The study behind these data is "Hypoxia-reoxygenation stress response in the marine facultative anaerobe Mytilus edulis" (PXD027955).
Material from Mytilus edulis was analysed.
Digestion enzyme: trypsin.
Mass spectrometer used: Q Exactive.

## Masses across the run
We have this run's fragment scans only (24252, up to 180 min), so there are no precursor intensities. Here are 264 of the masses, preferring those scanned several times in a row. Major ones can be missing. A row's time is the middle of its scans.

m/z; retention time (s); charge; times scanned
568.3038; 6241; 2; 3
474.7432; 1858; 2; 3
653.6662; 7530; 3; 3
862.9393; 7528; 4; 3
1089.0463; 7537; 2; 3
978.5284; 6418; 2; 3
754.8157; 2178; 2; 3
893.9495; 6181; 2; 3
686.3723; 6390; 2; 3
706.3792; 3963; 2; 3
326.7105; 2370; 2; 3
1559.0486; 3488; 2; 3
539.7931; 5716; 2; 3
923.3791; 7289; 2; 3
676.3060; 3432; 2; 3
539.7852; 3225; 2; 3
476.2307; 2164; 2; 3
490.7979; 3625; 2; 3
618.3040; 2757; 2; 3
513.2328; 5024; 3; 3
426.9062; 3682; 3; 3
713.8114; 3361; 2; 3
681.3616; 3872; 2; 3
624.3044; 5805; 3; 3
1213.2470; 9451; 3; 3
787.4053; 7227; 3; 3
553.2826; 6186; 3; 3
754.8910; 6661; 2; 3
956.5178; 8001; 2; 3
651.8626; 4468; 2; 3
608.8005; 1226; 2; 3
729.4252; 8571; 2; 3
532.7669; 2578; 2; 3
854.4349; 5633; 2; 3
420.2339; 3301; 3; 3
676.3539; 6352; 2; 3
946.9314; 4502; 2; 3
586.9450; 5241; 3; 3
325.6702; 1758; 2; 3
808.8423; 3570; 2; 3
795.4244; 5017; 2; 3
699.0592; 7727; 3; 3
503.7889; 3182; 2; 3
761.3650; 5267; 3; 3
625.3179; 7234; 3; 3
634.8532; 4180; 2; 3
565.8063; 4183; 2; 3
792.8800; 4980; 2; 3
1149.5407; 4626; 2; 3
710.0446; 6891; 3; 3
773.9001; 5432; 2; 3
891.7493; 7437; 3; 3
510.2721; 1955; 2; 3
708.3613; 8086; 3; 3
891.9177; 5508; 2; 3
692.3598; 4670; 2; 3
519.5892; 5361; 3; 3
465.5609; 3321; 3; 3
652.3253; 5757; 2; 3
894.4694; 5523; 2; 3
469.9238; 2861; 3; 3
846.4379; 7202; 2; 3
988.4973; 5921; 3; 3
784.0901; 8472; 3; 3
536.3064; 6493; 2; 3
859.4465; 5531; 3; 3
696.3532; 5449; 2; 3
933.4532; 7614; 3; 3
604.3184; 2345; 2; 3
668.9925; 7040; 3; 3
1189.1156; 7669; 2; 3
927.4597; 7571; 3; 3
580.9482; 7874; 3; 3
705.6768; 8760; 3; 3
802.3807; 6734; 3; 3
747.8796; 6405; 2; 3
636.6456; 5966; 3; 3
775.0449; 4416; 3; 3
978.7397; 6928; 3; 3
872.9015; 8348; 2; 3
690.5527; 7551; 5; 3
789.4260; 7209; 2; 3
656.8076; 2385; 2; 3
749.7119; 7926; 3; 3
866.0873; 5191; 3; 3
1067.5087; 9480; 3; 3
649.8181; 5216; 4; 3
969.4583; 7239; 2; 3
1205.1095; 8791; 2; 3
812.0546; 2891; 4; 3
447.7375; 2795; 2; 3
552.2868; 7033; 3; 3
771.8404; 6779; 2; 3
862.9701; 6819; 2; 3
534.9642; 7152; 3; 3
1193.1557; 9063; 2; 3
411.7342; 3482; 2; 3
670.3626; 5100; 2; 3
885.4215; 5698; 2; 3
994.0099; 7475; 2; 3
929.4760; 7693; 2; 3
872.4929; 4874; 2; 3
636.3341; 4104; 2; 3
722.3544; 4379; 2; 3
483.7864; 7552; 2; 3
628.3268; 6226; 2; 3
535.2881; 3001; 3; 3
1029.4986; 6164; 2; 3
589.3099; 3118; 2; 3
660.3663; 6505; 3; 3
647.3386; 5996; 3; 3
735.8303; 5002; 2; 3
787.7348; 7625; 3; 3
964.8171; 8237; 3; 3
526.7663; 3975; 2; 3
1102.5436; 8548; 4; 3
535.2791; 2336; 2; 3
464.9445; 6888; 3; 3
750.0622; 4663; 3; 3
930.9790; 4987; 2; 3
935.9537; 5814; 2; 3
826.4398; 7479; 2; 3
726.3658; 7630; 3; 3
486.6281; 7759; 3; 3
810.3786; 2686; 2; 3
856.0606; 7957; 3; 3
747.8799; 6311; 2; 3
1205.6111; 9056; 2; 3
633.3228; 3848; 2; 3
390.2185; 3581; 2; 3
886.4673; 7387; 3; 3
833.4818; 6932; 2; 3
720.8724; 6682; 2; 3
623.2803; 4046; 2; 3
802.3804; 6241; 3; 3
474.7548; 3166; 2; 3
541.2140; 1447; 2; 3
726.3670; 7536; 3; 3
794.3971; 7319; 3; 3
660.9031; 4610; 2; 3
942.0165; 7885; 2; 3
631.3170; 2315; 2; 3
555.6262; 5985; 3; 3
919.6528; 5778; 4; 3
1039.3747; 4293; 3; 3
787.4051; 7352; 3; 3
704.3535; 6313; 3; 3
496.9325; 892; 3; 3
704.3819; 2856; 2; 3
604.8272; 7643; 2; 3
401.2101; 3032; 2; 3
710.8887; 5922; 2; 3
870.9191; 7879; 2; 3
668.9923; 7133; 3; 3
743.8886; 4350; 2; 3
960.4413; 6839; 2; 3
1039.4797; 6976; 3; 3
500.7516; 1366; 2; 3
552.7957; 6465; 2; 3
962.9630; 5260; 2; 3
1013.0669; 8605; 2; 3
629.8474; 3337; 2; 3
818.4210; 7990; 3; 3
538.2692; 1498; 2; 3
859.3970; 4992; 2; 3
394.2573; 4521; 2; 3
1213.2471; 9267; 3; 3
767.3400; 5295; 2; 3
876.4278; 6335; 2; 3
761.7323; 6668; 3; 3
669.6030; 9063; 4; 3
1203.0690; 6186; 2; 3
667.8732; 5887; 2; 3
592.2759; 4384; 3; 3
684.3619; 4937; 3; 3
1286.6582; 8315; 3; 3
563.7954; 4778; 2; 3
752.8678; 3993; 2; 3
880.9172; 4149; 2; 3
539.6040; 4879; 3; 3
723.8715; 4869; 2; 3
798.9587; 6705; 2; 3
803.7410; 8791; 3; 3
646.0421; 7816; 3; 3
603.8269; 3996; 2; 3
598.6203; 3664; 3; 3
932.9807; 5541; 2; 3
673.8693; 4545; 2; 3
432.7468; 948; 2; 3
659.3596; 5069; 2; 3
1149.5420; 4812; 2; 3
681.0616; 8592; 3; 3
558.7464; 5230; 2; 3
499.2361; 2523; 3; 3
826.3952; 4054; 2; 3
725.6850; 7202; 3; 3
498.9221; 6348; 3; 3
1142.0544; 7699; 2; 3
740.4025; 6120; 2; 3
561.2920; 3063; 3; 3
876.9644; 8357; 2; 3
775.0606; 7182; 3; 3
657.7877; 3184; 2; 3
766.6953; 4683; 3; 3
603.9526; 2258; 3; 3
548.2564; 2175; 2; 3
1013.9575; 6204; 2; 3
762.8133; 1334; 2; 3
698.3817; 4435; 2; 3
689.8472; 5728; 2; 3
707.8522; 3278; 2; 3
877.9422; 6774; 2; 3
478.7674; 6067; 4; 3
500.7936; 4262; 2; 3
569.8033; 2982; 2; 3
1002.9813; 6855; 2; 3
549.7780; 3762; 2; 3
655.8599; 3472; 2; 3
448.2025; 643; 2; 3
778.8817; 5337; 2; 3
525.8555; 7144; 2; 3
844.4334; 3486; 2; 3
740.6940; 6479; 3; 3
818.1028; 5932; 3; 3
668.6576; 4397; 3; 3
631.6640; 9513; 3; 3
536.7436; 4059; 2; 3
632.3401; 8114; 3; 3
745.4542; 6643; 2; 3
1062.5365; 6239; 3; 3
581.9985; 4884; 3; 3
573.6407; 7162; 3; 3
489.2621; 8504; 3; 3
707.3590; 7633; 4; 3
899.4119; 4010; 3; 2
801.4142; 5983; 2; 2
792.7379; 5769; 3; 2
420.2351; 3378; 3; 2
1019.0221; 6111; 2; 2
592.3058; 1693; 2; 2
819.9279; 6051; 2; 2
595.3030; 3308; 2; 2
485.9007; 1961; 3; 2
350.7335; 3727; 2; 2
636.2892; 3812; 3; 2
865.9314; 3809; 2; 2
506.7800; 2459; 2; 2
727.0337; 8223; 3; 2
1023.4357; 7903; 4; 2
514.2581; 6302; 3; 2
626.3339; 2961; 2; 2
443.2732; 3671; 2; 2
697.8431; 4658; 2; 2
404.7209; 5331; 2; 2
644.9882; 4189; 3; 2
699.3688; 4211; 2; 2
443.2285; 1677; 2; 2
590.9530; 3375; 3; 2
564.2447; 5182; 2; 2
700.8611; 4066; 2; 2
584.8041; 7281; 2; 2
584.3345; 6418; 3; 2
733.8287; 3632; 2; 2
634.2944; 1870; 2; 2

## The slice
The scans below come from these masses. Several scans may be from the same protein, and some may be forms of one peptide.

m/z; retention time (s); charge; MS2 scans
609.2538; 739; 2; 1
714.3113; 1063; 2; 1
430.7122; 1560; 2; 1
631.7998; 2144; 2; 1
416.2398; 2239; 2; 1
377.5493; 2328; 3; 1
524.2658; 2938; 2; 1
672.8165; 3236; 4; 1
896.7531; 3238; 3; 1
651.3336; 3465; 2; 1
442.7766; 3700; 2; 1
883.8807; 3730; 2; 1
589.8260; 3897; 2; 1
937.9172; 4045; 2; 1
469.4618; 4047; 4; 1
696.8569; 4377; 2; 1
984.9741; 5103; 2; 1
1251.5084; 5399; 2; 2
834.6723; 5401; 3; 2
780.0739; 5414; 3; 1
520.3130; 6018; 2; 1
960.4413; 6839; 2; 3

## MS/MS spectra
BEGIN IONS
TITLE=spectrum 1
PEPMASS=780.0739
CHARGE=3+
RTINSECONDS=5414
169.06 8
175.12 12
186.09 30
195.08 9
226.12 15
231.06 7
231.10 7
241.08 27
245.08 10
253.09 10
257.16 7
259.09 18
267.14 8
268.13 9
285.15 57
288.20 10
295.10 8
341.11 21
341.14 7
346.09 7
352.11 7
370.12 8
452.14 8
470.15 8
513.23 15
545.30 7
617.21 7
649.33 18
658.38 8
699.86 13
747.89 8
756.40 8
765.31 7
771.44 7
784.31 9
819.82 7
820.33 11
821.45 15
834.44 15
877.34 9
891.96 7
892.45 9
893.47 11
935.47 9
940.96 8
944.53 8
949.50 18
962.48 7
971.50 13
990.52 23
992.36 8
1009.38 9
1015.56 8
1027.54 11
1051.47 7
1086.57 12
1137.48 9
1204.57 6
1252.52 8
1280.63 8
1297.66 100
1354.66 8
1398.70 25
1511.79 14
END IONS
Explained peaks:
m/z 1297.66: y10
m/z 285.15: b3
m/z 186.09: b2
m/z 1398.70: y11
m/z 649.33: y10++
m/z 949.50: y7
m/z 821.45: y6
m/z 834.44: y14++
m/z 1511.79: y12
m/z 699.86: y11++
m/z 175.12: y1
m/z 1086.57: y8
m/z 1027.54: y18++
m/z 288.20: y2
m/z 935.47: y16++
m/z 268.13: b3-NH3
m/z 267.14: b3-H2O
m/z 1280.63: y10-NH3
m/z 747.89: y12-NH3++
m/z 169.06: b2-NH3
m/z 658.38: y5
m/z 756.40: y12++
m/z 962.48: y17-NH3++
m/z 257.16: a3
m/z 891.96: y15++
m/z 545.30: y4
Shortlist:
  NAVIASN[+0.9840]GVLTPNHQYIQELR, 99%

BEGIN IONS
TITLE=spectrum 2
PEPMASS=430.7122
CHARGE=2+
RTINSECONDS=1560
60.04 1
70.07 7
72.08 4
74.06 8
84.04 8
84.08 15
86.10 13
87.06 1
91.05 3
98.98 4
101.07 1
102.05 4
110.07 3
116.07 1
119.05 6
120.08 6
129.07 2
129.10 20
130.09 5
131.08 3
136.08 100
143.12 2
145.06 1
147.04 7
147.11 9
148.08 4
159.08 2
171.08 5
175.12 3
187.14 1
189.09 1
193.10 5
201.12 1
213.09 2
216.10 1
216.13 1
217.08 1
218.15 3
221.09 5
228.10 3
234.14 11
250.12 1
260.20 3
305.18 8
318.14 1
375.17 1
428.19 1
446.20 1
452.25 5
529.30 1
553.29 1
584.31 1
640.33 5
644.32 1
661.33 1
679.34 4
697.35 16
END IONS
Explained peaks:
m/z 136.08: immonium Y
m/z 129.10: y1-H2O
m/z 697.35: y7
m/z 84.08: immonium K-NH3
m/z 234.14: y2
m/z 147.11: y1
m/z 74.06: immonium T
m/z 305.18: y3
m/z 120.08: immonium F
m/z 640.33: y6
m/z 171.08: internal ST-H2O
m/z 130.09: y1-NH3
m/z 193.10: a2
m/z 452.25: y4
m/z 221.09: b2
m/z 679.34: y7-H2O
m/z 131.08: internal AS-CO
m/z 159.08: internal AS
m/z 189.09: internal ST
m/z 60.04: immonium S
m/z 216.13: y2-H2O
m/z 553.29: y5
m/z 145.06: internal GS
Shortlist:
  YGSTFASK, 99%

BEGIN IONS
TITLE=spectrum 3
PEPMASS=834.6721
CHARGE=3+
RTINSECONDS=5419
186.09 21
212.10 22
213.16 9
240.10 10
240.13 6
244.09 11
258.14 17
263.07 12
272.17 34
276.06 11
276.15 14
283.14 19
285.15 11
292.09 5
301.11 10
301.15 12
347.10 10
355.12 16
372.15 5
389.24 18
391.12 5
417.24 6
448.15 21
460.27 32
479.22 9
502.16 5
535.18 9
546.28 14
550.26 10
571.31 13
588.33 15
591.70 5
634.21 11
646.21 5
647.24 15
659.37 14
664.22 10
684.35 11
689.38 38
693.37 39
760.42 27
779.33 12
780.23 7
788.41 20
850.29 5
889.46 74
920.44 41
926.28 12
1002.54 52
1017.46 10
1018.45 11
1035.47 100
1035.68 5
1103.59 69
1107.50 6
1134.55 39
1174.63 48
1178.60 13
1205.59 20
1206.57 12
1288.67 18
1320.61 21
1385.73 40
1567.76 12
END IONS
Explained peaks:
m/z 1035.47: y9
m/z 920.44: y8
m/z 1134.55: y10
m/z 689.38: y6
m/z 460.27: y4
m/z 760.42: y7
m/z 1320.61: y12
m/z 186.09: b2
m/z 448.15: b4
m/z 1205.59: y11
m/z 283.14: internal ATQ-H2O
m/z 389.24: y3
m/z 258.14: y2-H2O
m/z 588.33: y5
m/z 276.15: y2
m/z 571.31: y5-NH3
m/z 263.07: internal DM[+15.9949]
m/z 301.15: internal ATQ
m/z 926.28: b8
m/z 1018.45: y9-NH3
m/z 276.06: internal DC[+57.0215]
m/z 244.09: internal QD
m/z 301.11: b3
m/z 1017.46: y9-H2O
m/z 347.10: internal DC[+57.0215]A
m/z 664.22: b6
m/z 535.18: b5
m/z 646.21: b6-H2O
m/z 372.15: internal QQD
m/z 391.12: internal DM[+15.9949]Q
Shortlist:
  NADM[+15.9949]SEDM[+15.9949]QQDAVDC[+57.0215]ATQALEK, 99%
Probable co-eluting peptide: LGNPNATITEIEQAAK [z=2] - b3 285.15, y4 417.24, y6 659.37, y7 788.41, y8 889.46, y9 1002.54, y10 1103.59, y11 1174.63, y12 1288.67, y13 1385.73

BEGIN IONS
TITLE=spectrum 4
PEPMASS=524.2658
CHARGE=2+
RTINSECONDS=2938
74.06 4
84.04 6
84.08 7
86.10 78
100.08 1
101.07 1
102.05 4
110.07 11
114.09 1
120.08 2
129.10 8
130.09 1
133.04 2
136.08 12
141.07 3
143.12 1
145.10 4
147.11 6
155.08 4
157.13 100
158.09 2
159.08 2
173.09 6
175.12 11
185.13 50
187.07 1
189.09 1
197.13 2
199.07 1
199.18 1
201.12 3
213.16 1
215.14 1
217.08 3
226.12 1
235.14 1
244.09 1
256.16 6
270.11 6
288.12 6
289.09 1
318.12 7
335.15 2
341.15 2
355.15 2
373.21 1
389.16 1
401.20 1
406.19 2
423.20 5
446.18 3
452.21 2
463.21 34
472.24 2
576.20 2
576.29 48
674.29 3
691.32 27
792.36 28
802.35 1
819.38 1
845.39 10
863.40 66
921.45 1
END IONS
Explained peaks:
m/z 157.13: a2
m/z 86.10: immonium L/I
m/z 863.40: y8
m/z 185.13: b2
m/z 576.29: y5
m/z 463.21: y4
m/z 792.36: y7
m/z 691.32: y6
m/z 175.12: y1
m/z 845.39: y8-H2O
m/z 318.12: y2-NH3
m/z 173.09: internal AT
m/z 270.11: internal ATD-H2O
m/z 288.12: internal ATD
m/z 256.16: b3
m/z 423.20: y8-H2O++
m/z 145.10: internal AT-CO
m/z 155.08: internal AT-H2O
m/z 74.06: immonium T
m/z 446.18: y4-NH3
m/z 217.08: internal TD
m/z 674.29: y6-NH3
m/z 406.19: y3
m/z 133.04: immonium C(cam)
m/z 158.09: y1-NH3
m/z 335.15: y2
m/z 472.24: b5
m/z 189.09: internal TD-CO
m/z 389.16: y3-NH3
m/z 401.20: internal IATD
m/z 289.09: internal GAC[+57.0215]
m/z 199.07: internal TD-H2O
Shortlist:
  AIATDLGAC[+57.0215]R, 99%

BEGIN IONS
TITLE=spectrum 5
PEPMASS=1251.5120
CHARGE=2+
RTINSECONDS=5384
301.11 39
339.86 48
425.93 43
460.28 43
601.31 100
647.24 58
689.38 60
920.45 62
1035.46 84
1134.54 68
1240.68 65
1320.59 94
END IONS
The same neutral mass as scan 3, at another charge. Shared peaks include that scan's b3, y4, y6, y8, y9, y10 and y12.
Explained peaks:
m/z 1320.59: y12
m/z 1035.46: y9
m/z 1134.54: y10
m/z 920.45: y8
m/z 689.38: y6
m/z 460.28: y4
m/z 301.11: b3
Shortlist:
  NADM[+15.9949]SEDM[+15.9949]QQDAVDC[+57.0215]ATQALEK, 90%

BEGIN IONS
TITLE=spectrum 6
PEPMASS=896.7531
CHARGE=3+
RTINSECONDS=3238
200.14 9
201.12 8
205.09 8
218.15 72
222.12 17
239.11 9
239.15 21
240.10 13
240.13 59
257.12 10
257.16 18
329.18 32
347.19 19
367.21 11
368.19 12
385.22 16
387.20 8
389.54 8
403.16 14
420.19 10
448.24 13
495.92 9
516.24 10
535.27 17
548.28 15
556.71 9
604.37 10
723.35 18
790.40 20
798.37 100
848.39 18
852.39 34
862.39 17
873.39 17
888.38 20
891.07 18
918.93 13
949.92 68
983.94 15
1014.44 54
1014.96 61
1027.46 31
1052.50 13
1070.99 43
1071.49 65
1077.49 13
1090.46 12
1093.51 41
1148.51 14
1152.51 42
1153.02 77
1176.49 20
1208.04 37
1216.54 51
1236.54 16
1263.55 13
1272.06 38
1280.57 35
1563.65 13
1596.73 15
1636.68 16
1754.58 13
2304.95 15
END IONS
Explained peaks:
m/z 798.37: y14++
m/z 218.15: y2
m/z 949.92: y17++
m/z 1071.49: y19++ isotope
m/z 240.13: b2-NH3
m/z 1014.44: y18++
m/z 1216.54: y21++
m/z 1070.99: y19++
m/z 1152.51: y20++
m/z 1093.51: b9
m/z 1272.06: y22-NH3++
m/z 1208.04: y21-NH3++
m/z 1280.57: y22++
m/z 852.39: y8
m/z 329.18: y3-H2O
m/z 239.15: b2-H2O
m/z 790.40: b6
m/z 347.19: y3
m/z 257.16: b2
m/z 891.07: precursor-NH3+++
m/z 723.35: y7
m/z 535.27: y5
m/z 862.39: b14++
m/z 385.22: b3
m/z 548.28: b4
m/z 448.24: y4
m/z 918.93: b15++
m/z 1052.50: y10
m/z 1077.49: b18++
m/z 368.19: b3-NH3
m/z 367.21: b3-H2O
m/z 420.19: internal QQY
m/z 257.12: internal QQ
m/z 200.14: y2-H2O
m/z 387.20: b6-NH3++
m/z 201.12: y2-NH3
Shortlist:
  KQQYLESTDEREESIESTSTEAK, 99%

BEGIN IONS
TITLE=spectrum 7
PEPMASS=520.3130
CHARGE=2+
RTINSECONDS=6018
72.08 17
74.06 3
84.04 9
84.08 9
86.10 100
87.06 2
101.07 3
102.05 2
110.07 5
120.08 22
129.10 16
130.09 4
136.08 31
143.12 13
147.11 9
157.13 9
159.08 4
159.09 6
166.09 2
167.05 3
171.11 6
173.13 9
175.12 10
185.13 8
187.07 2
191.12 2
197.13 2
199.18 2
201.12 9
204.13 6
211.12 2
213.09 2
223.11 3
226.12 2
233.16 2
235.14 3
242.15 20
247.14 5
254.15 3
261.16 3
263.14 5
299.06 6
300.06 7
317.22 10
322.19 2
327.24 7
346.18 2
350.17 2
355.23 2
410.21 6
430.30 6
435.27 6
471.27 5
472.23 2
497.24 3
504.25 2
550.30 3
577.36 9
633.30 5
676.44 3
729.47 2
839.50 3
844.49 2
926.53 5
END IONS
Explained peaks:
m/z 86.10: immonium L/I
m/z 136.08: immonium Y
m/z 120.08: immonium F
m/z 72.08: immonium V
m/z 129.10: y1-H2O
m/z 143.12: internal IG-CO
m/z 317.22: y3
m/z 84.08: immonium K-NH3
m/z 201.12: b2
m/z 173.13: a2
m/z 577.36: y5
m/z 147.11: y1
m/z 204.13: y2
m/z 171.11: internal IG
m/z 430.30: y4
m/z 410.21: internal YVF
m/z 926.53: y8
m/z 263.14: internal YV
m/z 247.14: internal VF
m/z 130.09: y1-NH3
m/z 676.44: y6
m/z 497.24: internal SYVF
m/z 235.14: internal YV-CO
m/z 261.16: internal FI
m/z 839.50: y7
m/z 346.18: b3-H2O
m/z 350.17: internal SYV
m/z 233.16: internal FI-CO
Shortlist:
  LSYVFIIGK, 99%

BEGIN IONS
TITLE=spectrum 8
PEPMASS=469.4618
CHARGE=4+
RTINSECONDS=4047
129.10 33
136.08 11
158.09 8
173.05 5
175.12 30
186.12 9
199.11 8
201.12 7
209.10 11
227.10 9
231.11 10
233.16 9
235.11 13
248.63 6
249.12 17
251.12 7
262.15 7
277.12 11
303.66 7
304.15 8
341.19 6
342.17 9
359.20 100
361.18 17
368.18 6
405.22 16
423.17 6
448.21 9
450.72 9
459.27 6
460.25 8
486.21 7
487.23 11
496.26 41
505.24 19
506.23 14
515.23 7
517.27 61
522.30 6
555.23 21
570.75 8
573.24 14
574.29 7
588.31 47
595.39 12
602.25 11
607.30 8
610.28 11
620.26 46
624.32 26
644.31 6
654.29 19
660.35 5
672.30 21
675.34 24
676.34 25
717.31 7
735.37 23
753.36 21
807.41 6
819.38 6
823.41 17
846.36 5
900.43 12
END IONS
Explained peaks:
m/z 359.20: y3
m/z 620.26: b6
m/z 496.26: y4
m/z 175.12: y1
m/z 624.32: y5
m/z 753.36: y6
m/z 505.24: b5
m/z 249.12: internal EF-CO
m/z 506.23: y8-H2O++
m/z 900.43: y7
m/z 487.23: b5-H2O
m/z 602.25: b6-H2O
m/z 277.12: internal EF
m/z 448.21: internal GKFD
m/z 450.72: y7++
m/z 186.12: internal GK
m/z 227.10: internal PE
m/z 342.17: y3-NH3
m/z 304.15: y5-NH3++
m/z 570.75: y9-H2O++
m/z 607.30: y5-NH3
m/z 199.11: internal PE-CO
m/z 158.09: y1-NH3
m/z 515.23: y8++
m/z 717.31: b7
m/z 262.15: y2
m/z 303.66: y5-H2O++
m/z 368.18: y6-H2O++
m/z 248.63: y4++
m/z 341.19: y3-H2O
m/z 173.05: b2
m/z 846.36: b8
Shortlist:
  DGGKFDPEEFEQHPSR, 99%

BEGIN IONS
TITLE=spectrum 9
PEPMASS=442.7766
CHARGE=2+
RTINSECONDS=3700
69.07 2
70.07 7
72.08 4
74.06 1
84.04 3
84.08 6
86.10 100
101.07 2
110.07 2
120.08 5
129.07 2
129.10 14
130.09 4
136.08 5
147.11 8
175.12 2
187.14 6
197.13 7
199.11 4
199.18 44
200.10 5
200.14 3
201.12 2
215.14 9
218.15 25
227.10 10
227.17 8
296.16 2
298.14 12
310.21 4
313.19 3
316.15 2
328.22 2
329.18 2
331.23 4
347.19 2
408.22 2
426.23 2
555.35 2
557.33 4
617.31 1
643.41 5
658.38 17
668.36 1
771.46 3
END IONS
Explained peaks:
m/z 86.10: immonium L/I
m/z 199.18: a2
m/z 218.15: y2
m/z 658.38: y6
m/z 129.10: y1-H2O
m/z 298.14: internal PEA
m/z 227.10: internal PE
m/z 215.14: internal IT
m/z 227.17: b2
m/z 147.11: y1
m/z 197.13: internal IT-H2O
m/z 70.07: immonium P
m/z 187.14: internal IT-CO
m/z 84.08: immonium K-NH3
m/z 310.21: b3-H2O
m/z 557.33: y5
m/z 199.11: internal PE-CO
m/z 130.09: y1-NH3
m/z 771.46: y7
m/z 84.04: immonium E-H2O
m/z 200.14: y2-H2O
m/z 329.18: y3-H2O
m/z 328.22: b3
m/z 347.19: y3
m/z 201.12: y2-NH3
m/z 426.23: y4-H2O
m/z 74.06: immonium T
Shortlist:
  LITIPEAK, 99%

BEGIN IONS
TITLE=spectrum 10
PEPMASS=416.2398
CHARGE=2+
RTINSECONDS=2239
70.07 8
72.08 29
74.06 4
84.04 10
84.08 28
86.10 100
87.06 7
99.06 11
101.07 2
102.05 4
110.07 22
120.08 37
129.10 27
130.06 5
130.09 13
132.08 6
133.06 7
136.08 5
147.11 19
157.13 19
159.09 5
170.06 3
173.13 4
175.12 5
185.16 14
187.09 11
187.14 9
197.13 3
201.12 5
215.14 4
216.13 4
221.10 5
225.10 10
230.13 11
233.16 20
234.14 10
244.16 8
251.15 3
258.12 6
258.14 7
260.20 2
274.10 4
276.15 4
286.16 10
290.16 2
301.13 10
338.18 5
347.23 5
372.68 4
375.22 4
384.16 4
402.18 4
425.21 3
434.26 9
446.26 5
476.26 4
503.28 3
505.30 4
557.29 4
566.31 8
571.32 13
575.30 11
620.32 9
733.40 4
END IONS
Explained peaks:
m/z 86.10: immonium L/I
m/z 120.08: immonium F
m/z 84.08: immonium K-NH3
m/z 129.10: y1-H2O
m/z 110.07: immonium H
m/z 233.16: a2
m/z 147.11: y1
m/z 571.32: y5
m/z 130.09: y1-NH3
m/z 286.16: y5++
m/z 434.26: y4
m/z 347.23: y3
m/z 425.21: internal HSSL
m/z 260.20: y2
Shortlist:
  LFHSSLK, 40%
  LFHSSIK, 40%

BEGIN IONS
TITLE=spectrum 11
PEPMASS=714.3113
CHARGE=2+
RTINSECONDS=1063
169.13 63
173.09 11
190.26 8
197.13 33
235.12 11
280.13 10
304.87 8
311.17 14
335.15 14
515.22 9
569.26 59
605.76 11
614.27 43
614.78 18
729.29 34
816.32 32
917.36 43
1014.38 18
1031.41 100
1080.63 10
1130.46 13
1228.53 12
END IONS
Explained peaks:
m/z 1031.41: y8
m/z 169.13: internal PV-CO
m/z 569.26: y4
m/z 614.27: y10++
m/z 917.36: y7
m/z 729.29: y5
m/z 197.13: internal PV
m/z 816.32: y6
m/z 1014.38: y8-NH3
m/z 335.15: y2
m/z 311.17: internal PVN
m/z 1130.46: y9
m/z 173.09: a2
m/z 605.76: y10-NH3++
m/z 235.12: internal PH
m/z 280.13: b3-H2O
Shortlist:
  EAPVNTSC[+57.0215]PHC[+57.0215]R, 99%

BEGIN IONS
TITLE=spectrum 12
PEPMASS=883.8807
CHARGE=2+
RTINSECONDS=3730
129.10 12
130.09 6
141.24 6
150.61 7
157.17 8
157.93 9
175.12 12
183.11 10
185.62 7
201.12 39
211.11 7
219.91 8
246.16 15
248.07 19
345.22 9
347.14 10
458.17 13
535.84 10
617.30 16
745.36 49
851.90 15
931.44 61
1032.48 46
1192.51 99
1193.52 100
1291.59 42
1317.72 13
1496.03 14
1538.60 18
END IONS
Explained peaks:
m/z 1193.52: y9 isotope
m/z 1192.51: y9
m/z 931.44: y7
m/z 745.36: y6
m/z 1032.48: y8
m/z 1291.59: y10
m/z 201.12: a2
m/z 248.07: internal SC[+57.0215]
m/z 617.30: y5
m/z 246.16: y2
m/z 458.17: b4-H2O
m/z 175.12: y1
m/z 211.11: b2-H2O
Shortlist:
  EVSC[+57.0215]VC[+57.0215]TWQNQEAR, 99%

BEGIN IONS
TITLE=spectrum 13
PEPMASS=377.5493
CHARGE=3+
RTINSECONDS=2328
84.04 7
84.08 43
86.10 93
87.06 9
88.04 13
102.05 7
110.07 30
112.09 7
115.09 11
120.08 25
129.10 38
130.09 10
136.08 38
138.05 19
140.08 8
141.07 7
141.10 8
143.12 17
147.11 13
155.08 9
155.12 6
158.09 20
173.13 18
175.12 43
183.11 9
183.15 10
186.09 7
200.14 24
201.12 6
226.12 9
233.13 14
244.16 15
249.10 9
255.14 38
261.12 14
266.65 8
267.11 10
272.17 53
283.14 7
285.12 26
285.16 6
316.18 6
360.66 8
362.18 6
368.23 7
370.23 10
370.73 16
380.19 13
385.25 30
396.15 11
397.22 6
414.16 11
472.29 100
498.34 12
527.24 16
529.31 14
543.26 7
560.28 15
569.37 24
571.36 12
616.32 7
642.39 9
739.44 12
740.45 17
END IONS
Explained peaks:
m/z 472.29: y4
m/z 86.10: immonium L/I
m/z 272.17: y2
m/z 84.08: immonium K-NH3
m/z 175.12: y1
m/z 136.08: immonium Y
m/z 255.14: y2-NH3
m/z 385.25: y3
m/z 158.09: y1-NH3
m/z 173.13: internal SL-CO
m/z 560.28: b5
m/z 233.13: internal PY-CO
m/z 261.12: internal PY
m/z 380.19: b4-NH3
m/z 571.36: y5
m/z 87.06: immonium N
m/z 183.11: internal SL-H2O
m/z 283.14: b3-NH3
m/z 368.23: y3-NH3
m/z 543.26: b5-NH3
m/z 112.09: immonium R-NH3
m/z 201.12: internal SL
m/z 397.22: b4
Shortlist:
  GNKPYVSLPR, 99%

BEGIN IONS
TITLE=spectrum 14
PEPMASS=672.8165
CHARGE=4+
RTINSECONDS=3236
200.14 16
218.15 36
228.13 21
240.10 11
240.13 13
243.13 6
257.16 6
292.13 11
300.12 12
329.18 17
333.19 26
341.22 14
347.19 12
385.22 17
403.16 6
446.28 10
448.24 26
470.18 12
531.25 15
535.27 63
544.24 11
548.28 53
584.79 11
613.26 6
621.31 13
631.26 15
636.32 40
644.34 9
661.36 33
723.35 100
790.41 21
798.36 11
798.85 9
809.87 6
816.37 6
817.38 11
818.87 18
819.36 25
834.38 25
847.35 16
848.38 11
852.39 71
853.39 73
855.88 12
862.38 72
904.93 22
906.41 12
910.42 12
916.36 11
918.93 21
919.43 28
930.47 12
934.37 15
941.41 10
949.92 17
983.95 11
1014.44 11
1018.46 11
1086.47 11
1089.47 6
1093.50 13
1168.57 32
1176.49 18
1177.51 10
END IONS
The same neutral mass as scan 6, at another charge and at about the same time. Recurring here: scan 6's y3, y4, y5, y7, y8, y14++, y17++ and y18++.
Explained peaks:
m/z 723.35: y7
m/z 853.39: b14-H2O++
m/z 862.38: b14++
m/z 852.39: y8
m/z 535.27: y5
m/z 548.28: b4
m/z 636.32: y6
m/z 218.15: y2
m/z 661.36: b5
m/z 919.43: b15++ isotope
m/z 448.24: y4
m/z 834.38: y8-H2O
m/z 790.41: b6
m/z 918.93: b15++
m/z 818.87: b13++
m/z 385.22: b3
m/z 949.92: y17++
m/z 329.18: y3-H2O
m/z 200.14: y2-H2O
m/z 531.25: b4-NH3
m/z 1093.50: b9
m/z 240.13: b2-NH3
m/z 347.19: y3
m/z 855.88: y15++
m/z 910.42: b15-NH3++
m/z 906.41: y16++
m/z 798.36: y14++
m/z 1014.44: y18++
m/z 292.13: internal QY
m/z 544.24: internal EREE
m/z 1018.46: b17-NH3++
m/z 941.41: y17-NH3++
m/z 243.13: internal LE
m/z 809.87: b13-H2O++
m/z 257.16: b2
Shortlist:
  KQQYLESTDEREESIESTSTEAK, 99%

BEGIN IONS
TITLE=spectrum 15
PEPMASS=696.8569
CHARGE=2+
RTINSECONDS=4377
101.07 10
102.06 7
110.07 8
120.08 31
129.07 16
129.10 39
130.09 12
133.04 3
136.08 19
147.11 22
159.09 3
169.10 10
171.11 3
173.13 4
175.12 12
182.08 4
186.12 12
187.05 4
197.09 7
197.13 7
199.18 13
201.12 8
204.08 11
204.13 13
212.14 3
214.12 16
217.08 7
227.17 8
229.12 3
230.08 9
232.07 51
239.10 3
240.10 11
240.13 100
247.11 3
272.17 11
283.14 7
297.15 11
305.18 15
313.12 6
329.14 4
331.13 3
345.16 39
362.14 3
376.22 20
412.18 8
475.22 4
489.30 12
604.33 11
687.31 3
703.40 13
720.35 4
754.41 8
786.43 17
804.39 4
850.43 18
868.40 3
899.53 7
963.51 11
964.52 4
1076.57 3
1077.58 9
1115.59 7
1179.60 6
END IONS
Explained peaks:
m/z 129.10: y1-H2O
m/z 147.11: y1
m/z 376.22: y4
m/z 850.43: y8
m/z 786.43: y8-CH4SO
m/z 214.12: b2
m/z 305.18: y3
m/z 204.13: y2
m/z 703.40: y7
m/z 489.30: y5
m/z 186.12: a2
m/z 130.09: y1-NH3
m/z 604.33: y6
m/z 963.51: y9
m/z 412.18: b4-H2O
m/z 197.09: b2-NH3
m/z 1115.59: y11-CH4SO
m/z 313.12: internal NDT-H2O
m/z 475.22: internal IM[+15.9949]VD
m/z 329.14: b3
m/z 331.13: internal NDT
m/z 362.14: internal M[+15.9949]VD
Shortlist:
  VNDTIM[+15.9949]VDIATGK, 99%

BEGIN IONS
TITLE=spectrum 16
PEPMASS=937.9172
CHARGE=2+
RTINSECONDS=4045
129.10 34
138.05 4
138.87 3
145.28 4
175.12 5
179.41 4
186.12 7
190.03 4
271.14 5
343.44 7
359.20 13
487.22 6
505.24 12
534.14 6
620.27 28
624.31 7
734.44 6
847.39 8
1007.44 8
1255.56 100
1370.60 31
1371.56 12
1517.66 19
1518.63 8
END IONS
The same neutral mass as scan 8, in a different charge state and at about the same time. The peaks in common include scan 8's b5, b6, y1 and y3.
Explained peaks:
m/z 1255.56: y10
m/z 1370.60: y11
m/z 620.27: b6
m/z 1517.66: y12
m/z 359.20: y3
m/z 505.24: b5
m/z 186.12: internal GK
m/z 487.22: b5-H2O
m/z 175.12: y1
Shortlist:
  DGGKFDPEEFEQHPSR, 90%

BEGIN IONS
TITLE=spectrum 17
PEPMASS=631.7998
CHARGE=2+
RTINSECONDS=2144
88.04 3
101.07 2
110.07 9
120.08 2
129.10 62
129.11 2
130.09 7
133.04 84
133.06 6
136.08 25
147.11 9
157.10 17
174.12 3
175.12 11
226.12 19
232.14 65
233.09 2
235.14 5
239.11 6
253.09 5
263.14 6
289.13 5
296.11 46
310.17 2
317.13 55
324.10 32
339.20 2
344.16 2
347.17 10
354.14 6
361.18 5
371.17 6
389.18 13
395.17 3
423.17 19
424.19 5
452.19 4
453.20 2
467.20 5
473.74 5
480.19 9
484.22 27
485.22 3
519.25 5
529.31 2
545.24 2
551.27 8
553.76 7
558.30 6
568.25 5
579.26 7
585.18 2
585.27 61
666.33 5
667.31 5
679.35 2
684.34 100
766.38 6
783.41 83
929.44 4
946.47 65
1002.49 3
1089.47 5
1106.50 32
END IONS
Explained peaks:
m/z 684.34: y6
m/z 133.04: immonium C(cam)
m/z 783.41: y7
m/z 946.47: y8
m/z 232.14: y2
m/z 129.10: a2
m/z 585.27: y5
m/z 317.13: b3
m/z 296.11: internal C[+57.0215]Y-CO
m/z 324.10: internal C[+57.0215]Y
m/z 1106.50: y9
m/z 484.22: y4
m/z 136.08: immonium Y
m/z 423.17: internal VC[+57.0215]Y
m/z 157.10: b2
m/z 175.12: y1
m/z 347.17: y3
m/z 110.07: immonium H
m/z 480.19: b4
m/z 553.76: y9++
m/z 579.26: b5
m/z 239.11: internal TH
m/z 354.14: internal THD
m/z 766.38: y7-NH3
m/z 263.14: internal YV
m/z 235.14: internal YV-CO
m/z 568.25: y5-NH3
m/z 667.31: y6-NH3
m/z 253.09: internal HD
m/z 473.74: y8++
m/z 666.33: y6-H2O
m/z 289.13: a3
m/z 467.20: y4-NH3
m/z 1089.47: y9-NH3
m/z 452.19: a4
m/z 929.44: y8-NH3
m/z 88.04: immonium D
m/z 453.20: internal VTHD
m/z 545.24: y9-NH3++
m/z 129.11: immonium R
Shortlist:
  GVC[+57.0215]YVVTHDGR, 99%

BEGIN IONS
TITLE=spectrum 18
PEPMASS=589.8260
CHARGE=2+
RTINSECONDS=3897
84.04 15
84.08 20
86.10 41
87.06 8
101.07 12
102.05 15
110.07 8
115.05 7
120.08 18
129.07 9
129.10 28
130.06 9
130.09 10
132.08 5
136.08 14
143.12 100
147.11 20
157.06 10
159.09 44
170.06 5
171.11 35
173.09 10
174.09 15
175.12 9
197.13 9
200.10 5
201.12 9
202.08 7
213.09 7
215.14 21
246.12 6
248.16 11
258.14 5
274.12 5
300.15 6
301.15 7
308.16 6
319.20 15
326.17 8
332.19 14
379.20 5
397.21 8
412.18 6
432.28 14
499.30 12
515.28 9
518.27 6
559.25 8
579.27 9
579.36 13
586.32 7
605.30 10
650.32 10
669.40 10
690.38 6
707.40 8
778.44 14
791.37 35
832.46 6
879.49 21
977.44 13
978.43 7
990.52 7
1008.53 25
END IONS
Explained peaks: nothing assigned
Shortlist: no peptide assigned

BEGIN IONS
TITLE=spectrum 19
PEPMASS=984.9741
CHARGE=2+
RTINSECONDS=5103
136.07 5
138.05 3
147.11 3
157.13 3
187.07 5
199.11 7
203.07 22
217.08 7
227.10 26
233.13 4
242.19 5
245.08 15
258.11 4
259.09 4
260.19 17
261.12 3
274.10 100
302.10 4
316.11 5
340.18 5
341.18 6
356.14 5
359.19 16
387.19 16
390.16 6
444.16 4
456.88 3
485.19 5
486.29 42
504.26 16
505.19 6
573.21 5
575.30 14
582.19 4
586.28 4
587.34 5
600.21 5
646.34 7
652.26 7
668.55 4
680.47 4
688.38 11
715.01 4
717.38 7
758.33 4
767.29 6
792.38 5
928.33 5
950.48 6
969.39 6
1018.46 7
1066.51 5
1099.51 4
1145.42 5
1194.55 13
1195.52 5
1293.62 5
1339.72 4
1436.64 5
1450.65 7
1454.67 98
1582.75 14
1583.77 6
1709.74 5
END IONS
Explained peaks:
m/z 274.10: b3
m/z 1454.67: y12
m/z 486.29: y4
m/z 227.10: internal PE
m/z 203.07: b2
m/z 260.19: y2
m/z 359.19: a4
m/z 387.19: b4
m/z 245.08: internal ED
m/z 1582.75: y13
m/z 1194.55: y10
m/z 688.38: y6
m/z 652.26: internal PYEDF
m/z 199.11: internal TP
m/z 217.08: internal DT
m/z 505.19: internal PYED
m/z 950.48: y8
m/z 767.29: internal PYEDFD
m/z 390.16: internal PYE
m/z 340.18: internal PEI
m/z 136.07: immonium Y
m/z 1436.64: y12-H2O
m/z 1709.74: b15
m/z 187.07: internal DA
m/z 587.34: y5
m/z 242.19: y2-H2O
m/z 233.13: internal PY-CO
m/z 147.11: y1
m/z 261.12: internal PY
Shortlist:
  SDAIKPYEDFDTTPEIK, 99%

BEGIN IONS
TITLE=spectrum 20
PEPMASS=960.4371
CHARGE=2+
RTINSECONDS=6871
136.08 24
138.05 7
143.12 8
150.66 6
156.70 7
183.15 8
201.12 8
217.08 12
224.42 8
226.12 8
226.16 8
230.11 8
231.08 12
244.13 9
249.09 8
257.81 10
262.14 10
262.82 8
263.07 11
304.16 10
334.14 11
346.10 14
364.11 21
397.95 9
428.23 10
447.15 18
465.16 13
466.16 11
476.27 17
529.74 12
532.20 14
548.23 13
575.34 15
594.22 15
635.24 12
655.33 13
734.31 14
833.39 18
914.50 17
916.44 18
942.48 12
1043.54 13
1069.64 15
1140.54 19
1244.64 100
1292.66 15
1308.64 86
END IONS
Explained peaks:
m/z 1244.64: y12-CH4SO
m/z 1308.64: y12
m/z 364.11: b3
m/z 1140.54: y10
m/z 447.15: b4-H2O
m/z 476.27: y4
m/z 575.34: y5
m/z 594.22: b5-H2O
m/z 346.10: b3-H2O
m/z 548.23: b5-CH4SO
m/z 465.16: b4
m/z 217.08: b2
m/z 635.24: internal PAGFM[+15.9949]D
m/z 262.14: y2
m/z 244.13: y2-H2O
m/z 226.12: internal PAG
Shortlist:
  TDM[+15.9949]TFPAGFM[+15.9949]DVVTIDK, 90%

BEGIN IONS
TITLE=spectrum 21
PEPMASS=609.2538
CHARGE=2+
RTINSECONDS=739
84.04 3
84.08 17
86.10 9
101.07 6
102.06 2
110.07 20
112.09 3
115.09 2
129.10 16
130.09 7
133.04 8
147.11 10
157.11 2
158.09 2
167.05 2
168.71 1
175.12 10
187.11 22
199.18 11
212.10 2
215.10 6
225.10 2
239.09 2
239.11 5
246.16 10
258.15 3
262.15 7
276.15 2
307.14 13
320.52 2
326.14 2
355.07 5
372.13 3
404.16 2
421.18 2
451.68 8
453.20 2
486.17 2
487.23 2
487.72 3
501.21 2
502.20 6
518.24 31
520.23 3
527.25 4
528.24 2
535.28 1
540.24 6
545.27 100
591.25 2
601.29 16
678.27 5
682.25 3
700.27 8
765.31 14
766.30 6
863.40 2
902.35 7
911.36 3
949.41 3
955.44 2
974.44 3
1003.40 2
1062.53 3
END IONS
Explained peaks:
m/z 518.24: y4
m/z 187.11: a2
m/z 110.07: immonium H
m/z 84.08: immonium K-NH3
m/z 129.10: y1-H2O
m/z 765.31: y6
m/z 307.14: y2
m/z 147.11: y1
m/z 133.04: immonium C(cam)
m/z 451.68: y7++
m/z 700.27: b6
m/z 130.09: y1-NH3
m/z 902.35: y7
m/z 215.10: b2
m/z 540.24: b5
m/z 502.20: y8++
m/z 678.27: y5
m/z 372.13: internal C[+57.0215]PN
m/z 911.36: b8
m/z 682.25: b6-H2O
m/z 1003.40: y8
m/z 501.21: y4-NH3
m/z 486.17: internal THSC[+57.0215]
m/z 326.14: internal THS
m/z 453.20: b4
m/z 404.16: y3-NH3
m/z 421.18: y3
Shortlist:
  DVTHSC[+57.0215]PNC[+57.0215]K, 99%

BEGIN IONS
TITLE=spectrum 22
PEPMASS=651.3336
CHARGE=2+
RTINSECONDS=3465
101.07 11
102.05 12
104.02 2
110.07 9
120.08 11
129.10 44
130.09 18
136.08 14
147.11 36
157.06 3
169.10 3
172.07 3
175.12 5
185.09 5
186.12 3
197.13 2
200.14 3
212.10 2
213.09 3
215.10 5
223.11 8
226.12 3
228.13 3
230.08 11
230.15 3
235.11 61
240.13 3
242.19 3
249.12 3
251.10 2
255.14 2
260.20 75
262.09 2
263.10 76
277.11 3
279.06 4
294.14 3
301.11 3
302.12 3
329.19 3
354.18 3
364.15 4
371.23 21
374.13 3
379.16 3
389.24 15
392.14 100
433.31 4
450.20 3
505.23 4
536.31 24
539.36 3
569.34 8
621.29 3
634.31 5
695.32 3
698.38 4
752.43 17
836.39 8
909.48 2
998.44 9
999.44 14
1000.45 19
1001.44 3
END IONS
Explained peaks: nothing assigned
Shortlist: no reliable match

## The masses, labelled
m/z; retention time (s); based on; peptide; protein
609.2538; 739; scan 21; DVTHSC[+57.0215]PNC[+57.0215]K; LITAF (A0A8S3RHZ7)
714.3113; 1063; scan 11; EAPVNTSC[+57.0215]PHC[+57.0215]R; LITAF (A0A8S3RHZ7)
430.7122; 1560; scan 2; YGSTFASK; AASS (A0A8S3PRE3)
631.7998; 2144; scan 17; GVC[+57.0215]YVVTHDGR; 40S ribosomal protein S4 (A0A8S3QPG8)
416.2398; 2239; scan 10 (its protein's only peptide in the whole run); LFHSSLK (I or L uncertain); Integrase catalytic domain-containing protein (A0A8S3S598) (rests on one peptide)
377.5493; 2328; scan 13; GNKPYVSLPR; 40S ribosomal protein S4 (A0A8S3QPG8)
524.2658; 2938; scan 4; AIATDLGAC[+57.0215]R; a variant or close relative of PEX11C (A0A8S3QC93)
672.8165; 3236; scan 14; KQQYLESTDEREESIESTSTEAK; PEX11C (A0A8S3QC93)
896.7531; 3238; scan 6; KQQYLESTDEREESIESTSTEAK; PEX11C (A0A8S3QC93)
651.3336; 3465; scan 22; unassigned; -
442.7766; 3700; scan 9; LITIPEAK; AASS (A0A8S3PRE3)
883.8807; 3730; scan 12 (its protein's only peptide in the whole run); EVSC[+57.0215]VC[+57.0215]TWQNQEAR; Beta-2-syntrophin,Beta-1-syntrophin,Alpha-1-syntr ophin (A0A8S3U8F3) (rests on one peptide)
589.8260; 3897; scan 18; unassigned; -
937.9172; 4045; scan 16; DGGKFDPEEFEQHPSR; AASS (A0A8S3PRE3)
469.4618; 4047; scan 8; DGGKFDPEEFEQHPSR; AASS (A0A8S3PRE3)
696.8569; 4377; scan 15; VNDTIM[+15.9949]VDIATGK; 40S ribosomal protein S4 (A0A8S3QPG8)
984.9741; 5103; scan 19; SDAIKPYEDFDTTPEIK; AASS (A0A8S3PRE3)
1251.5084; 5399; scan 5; NADM[+15.9949]SEDM[+15.9949]QQDAVDC[+57.0215]ATQALEK; DYNLL (A0A8S3Q0J5)
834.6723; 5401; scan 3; NADM[+15.9949]SEDM[+15.9949]QQDAVDC[+57.0215]ATQALEK; DYNLL (A0A8S3Q0J5)
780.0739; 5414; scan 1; NAVIASN[+0.9840]GVLTPNHQYIQELR; AASS (A0A8S3PRE3)
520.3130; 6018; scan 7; LSYVFIIGK; 40S ribosomal protein S4 (A0A8S3QPG8)
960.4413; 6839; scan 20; TDM[+15.9949]TFPAGFM[+15.9949]DVVTIDK; 40S ribosomal protein S4 (A0A8S3QPG8)

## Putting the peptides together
- Scans 1, 2, 8, 9, 16 and 19: 5 peptides of AASS (MEDL_1587, A0A8S3PRE3). These scans cover residues 283-306, 327-334 and 438-475 of its 939 residues.
- Scans 4, 6 and 14: 2 peptides of PEX11C (MEDL_8084, A0A8S3QC93) or of its close relatives.
- Scans 7, 13, 15, 17 and 20: 5 peptides of 40S ribosomal protein S4 (MEDL_13267, A0A8S3QPG8). These scans cover residues 79-95, 136-146, 157-169 and 223-241 of its 260 residues.
- Scans 11 and 21: 2 peptides of LITAF (MEDL_21905, A0A8S3RHZ7). These scans cover residues 282-293 and 335-344 of its 353 residues.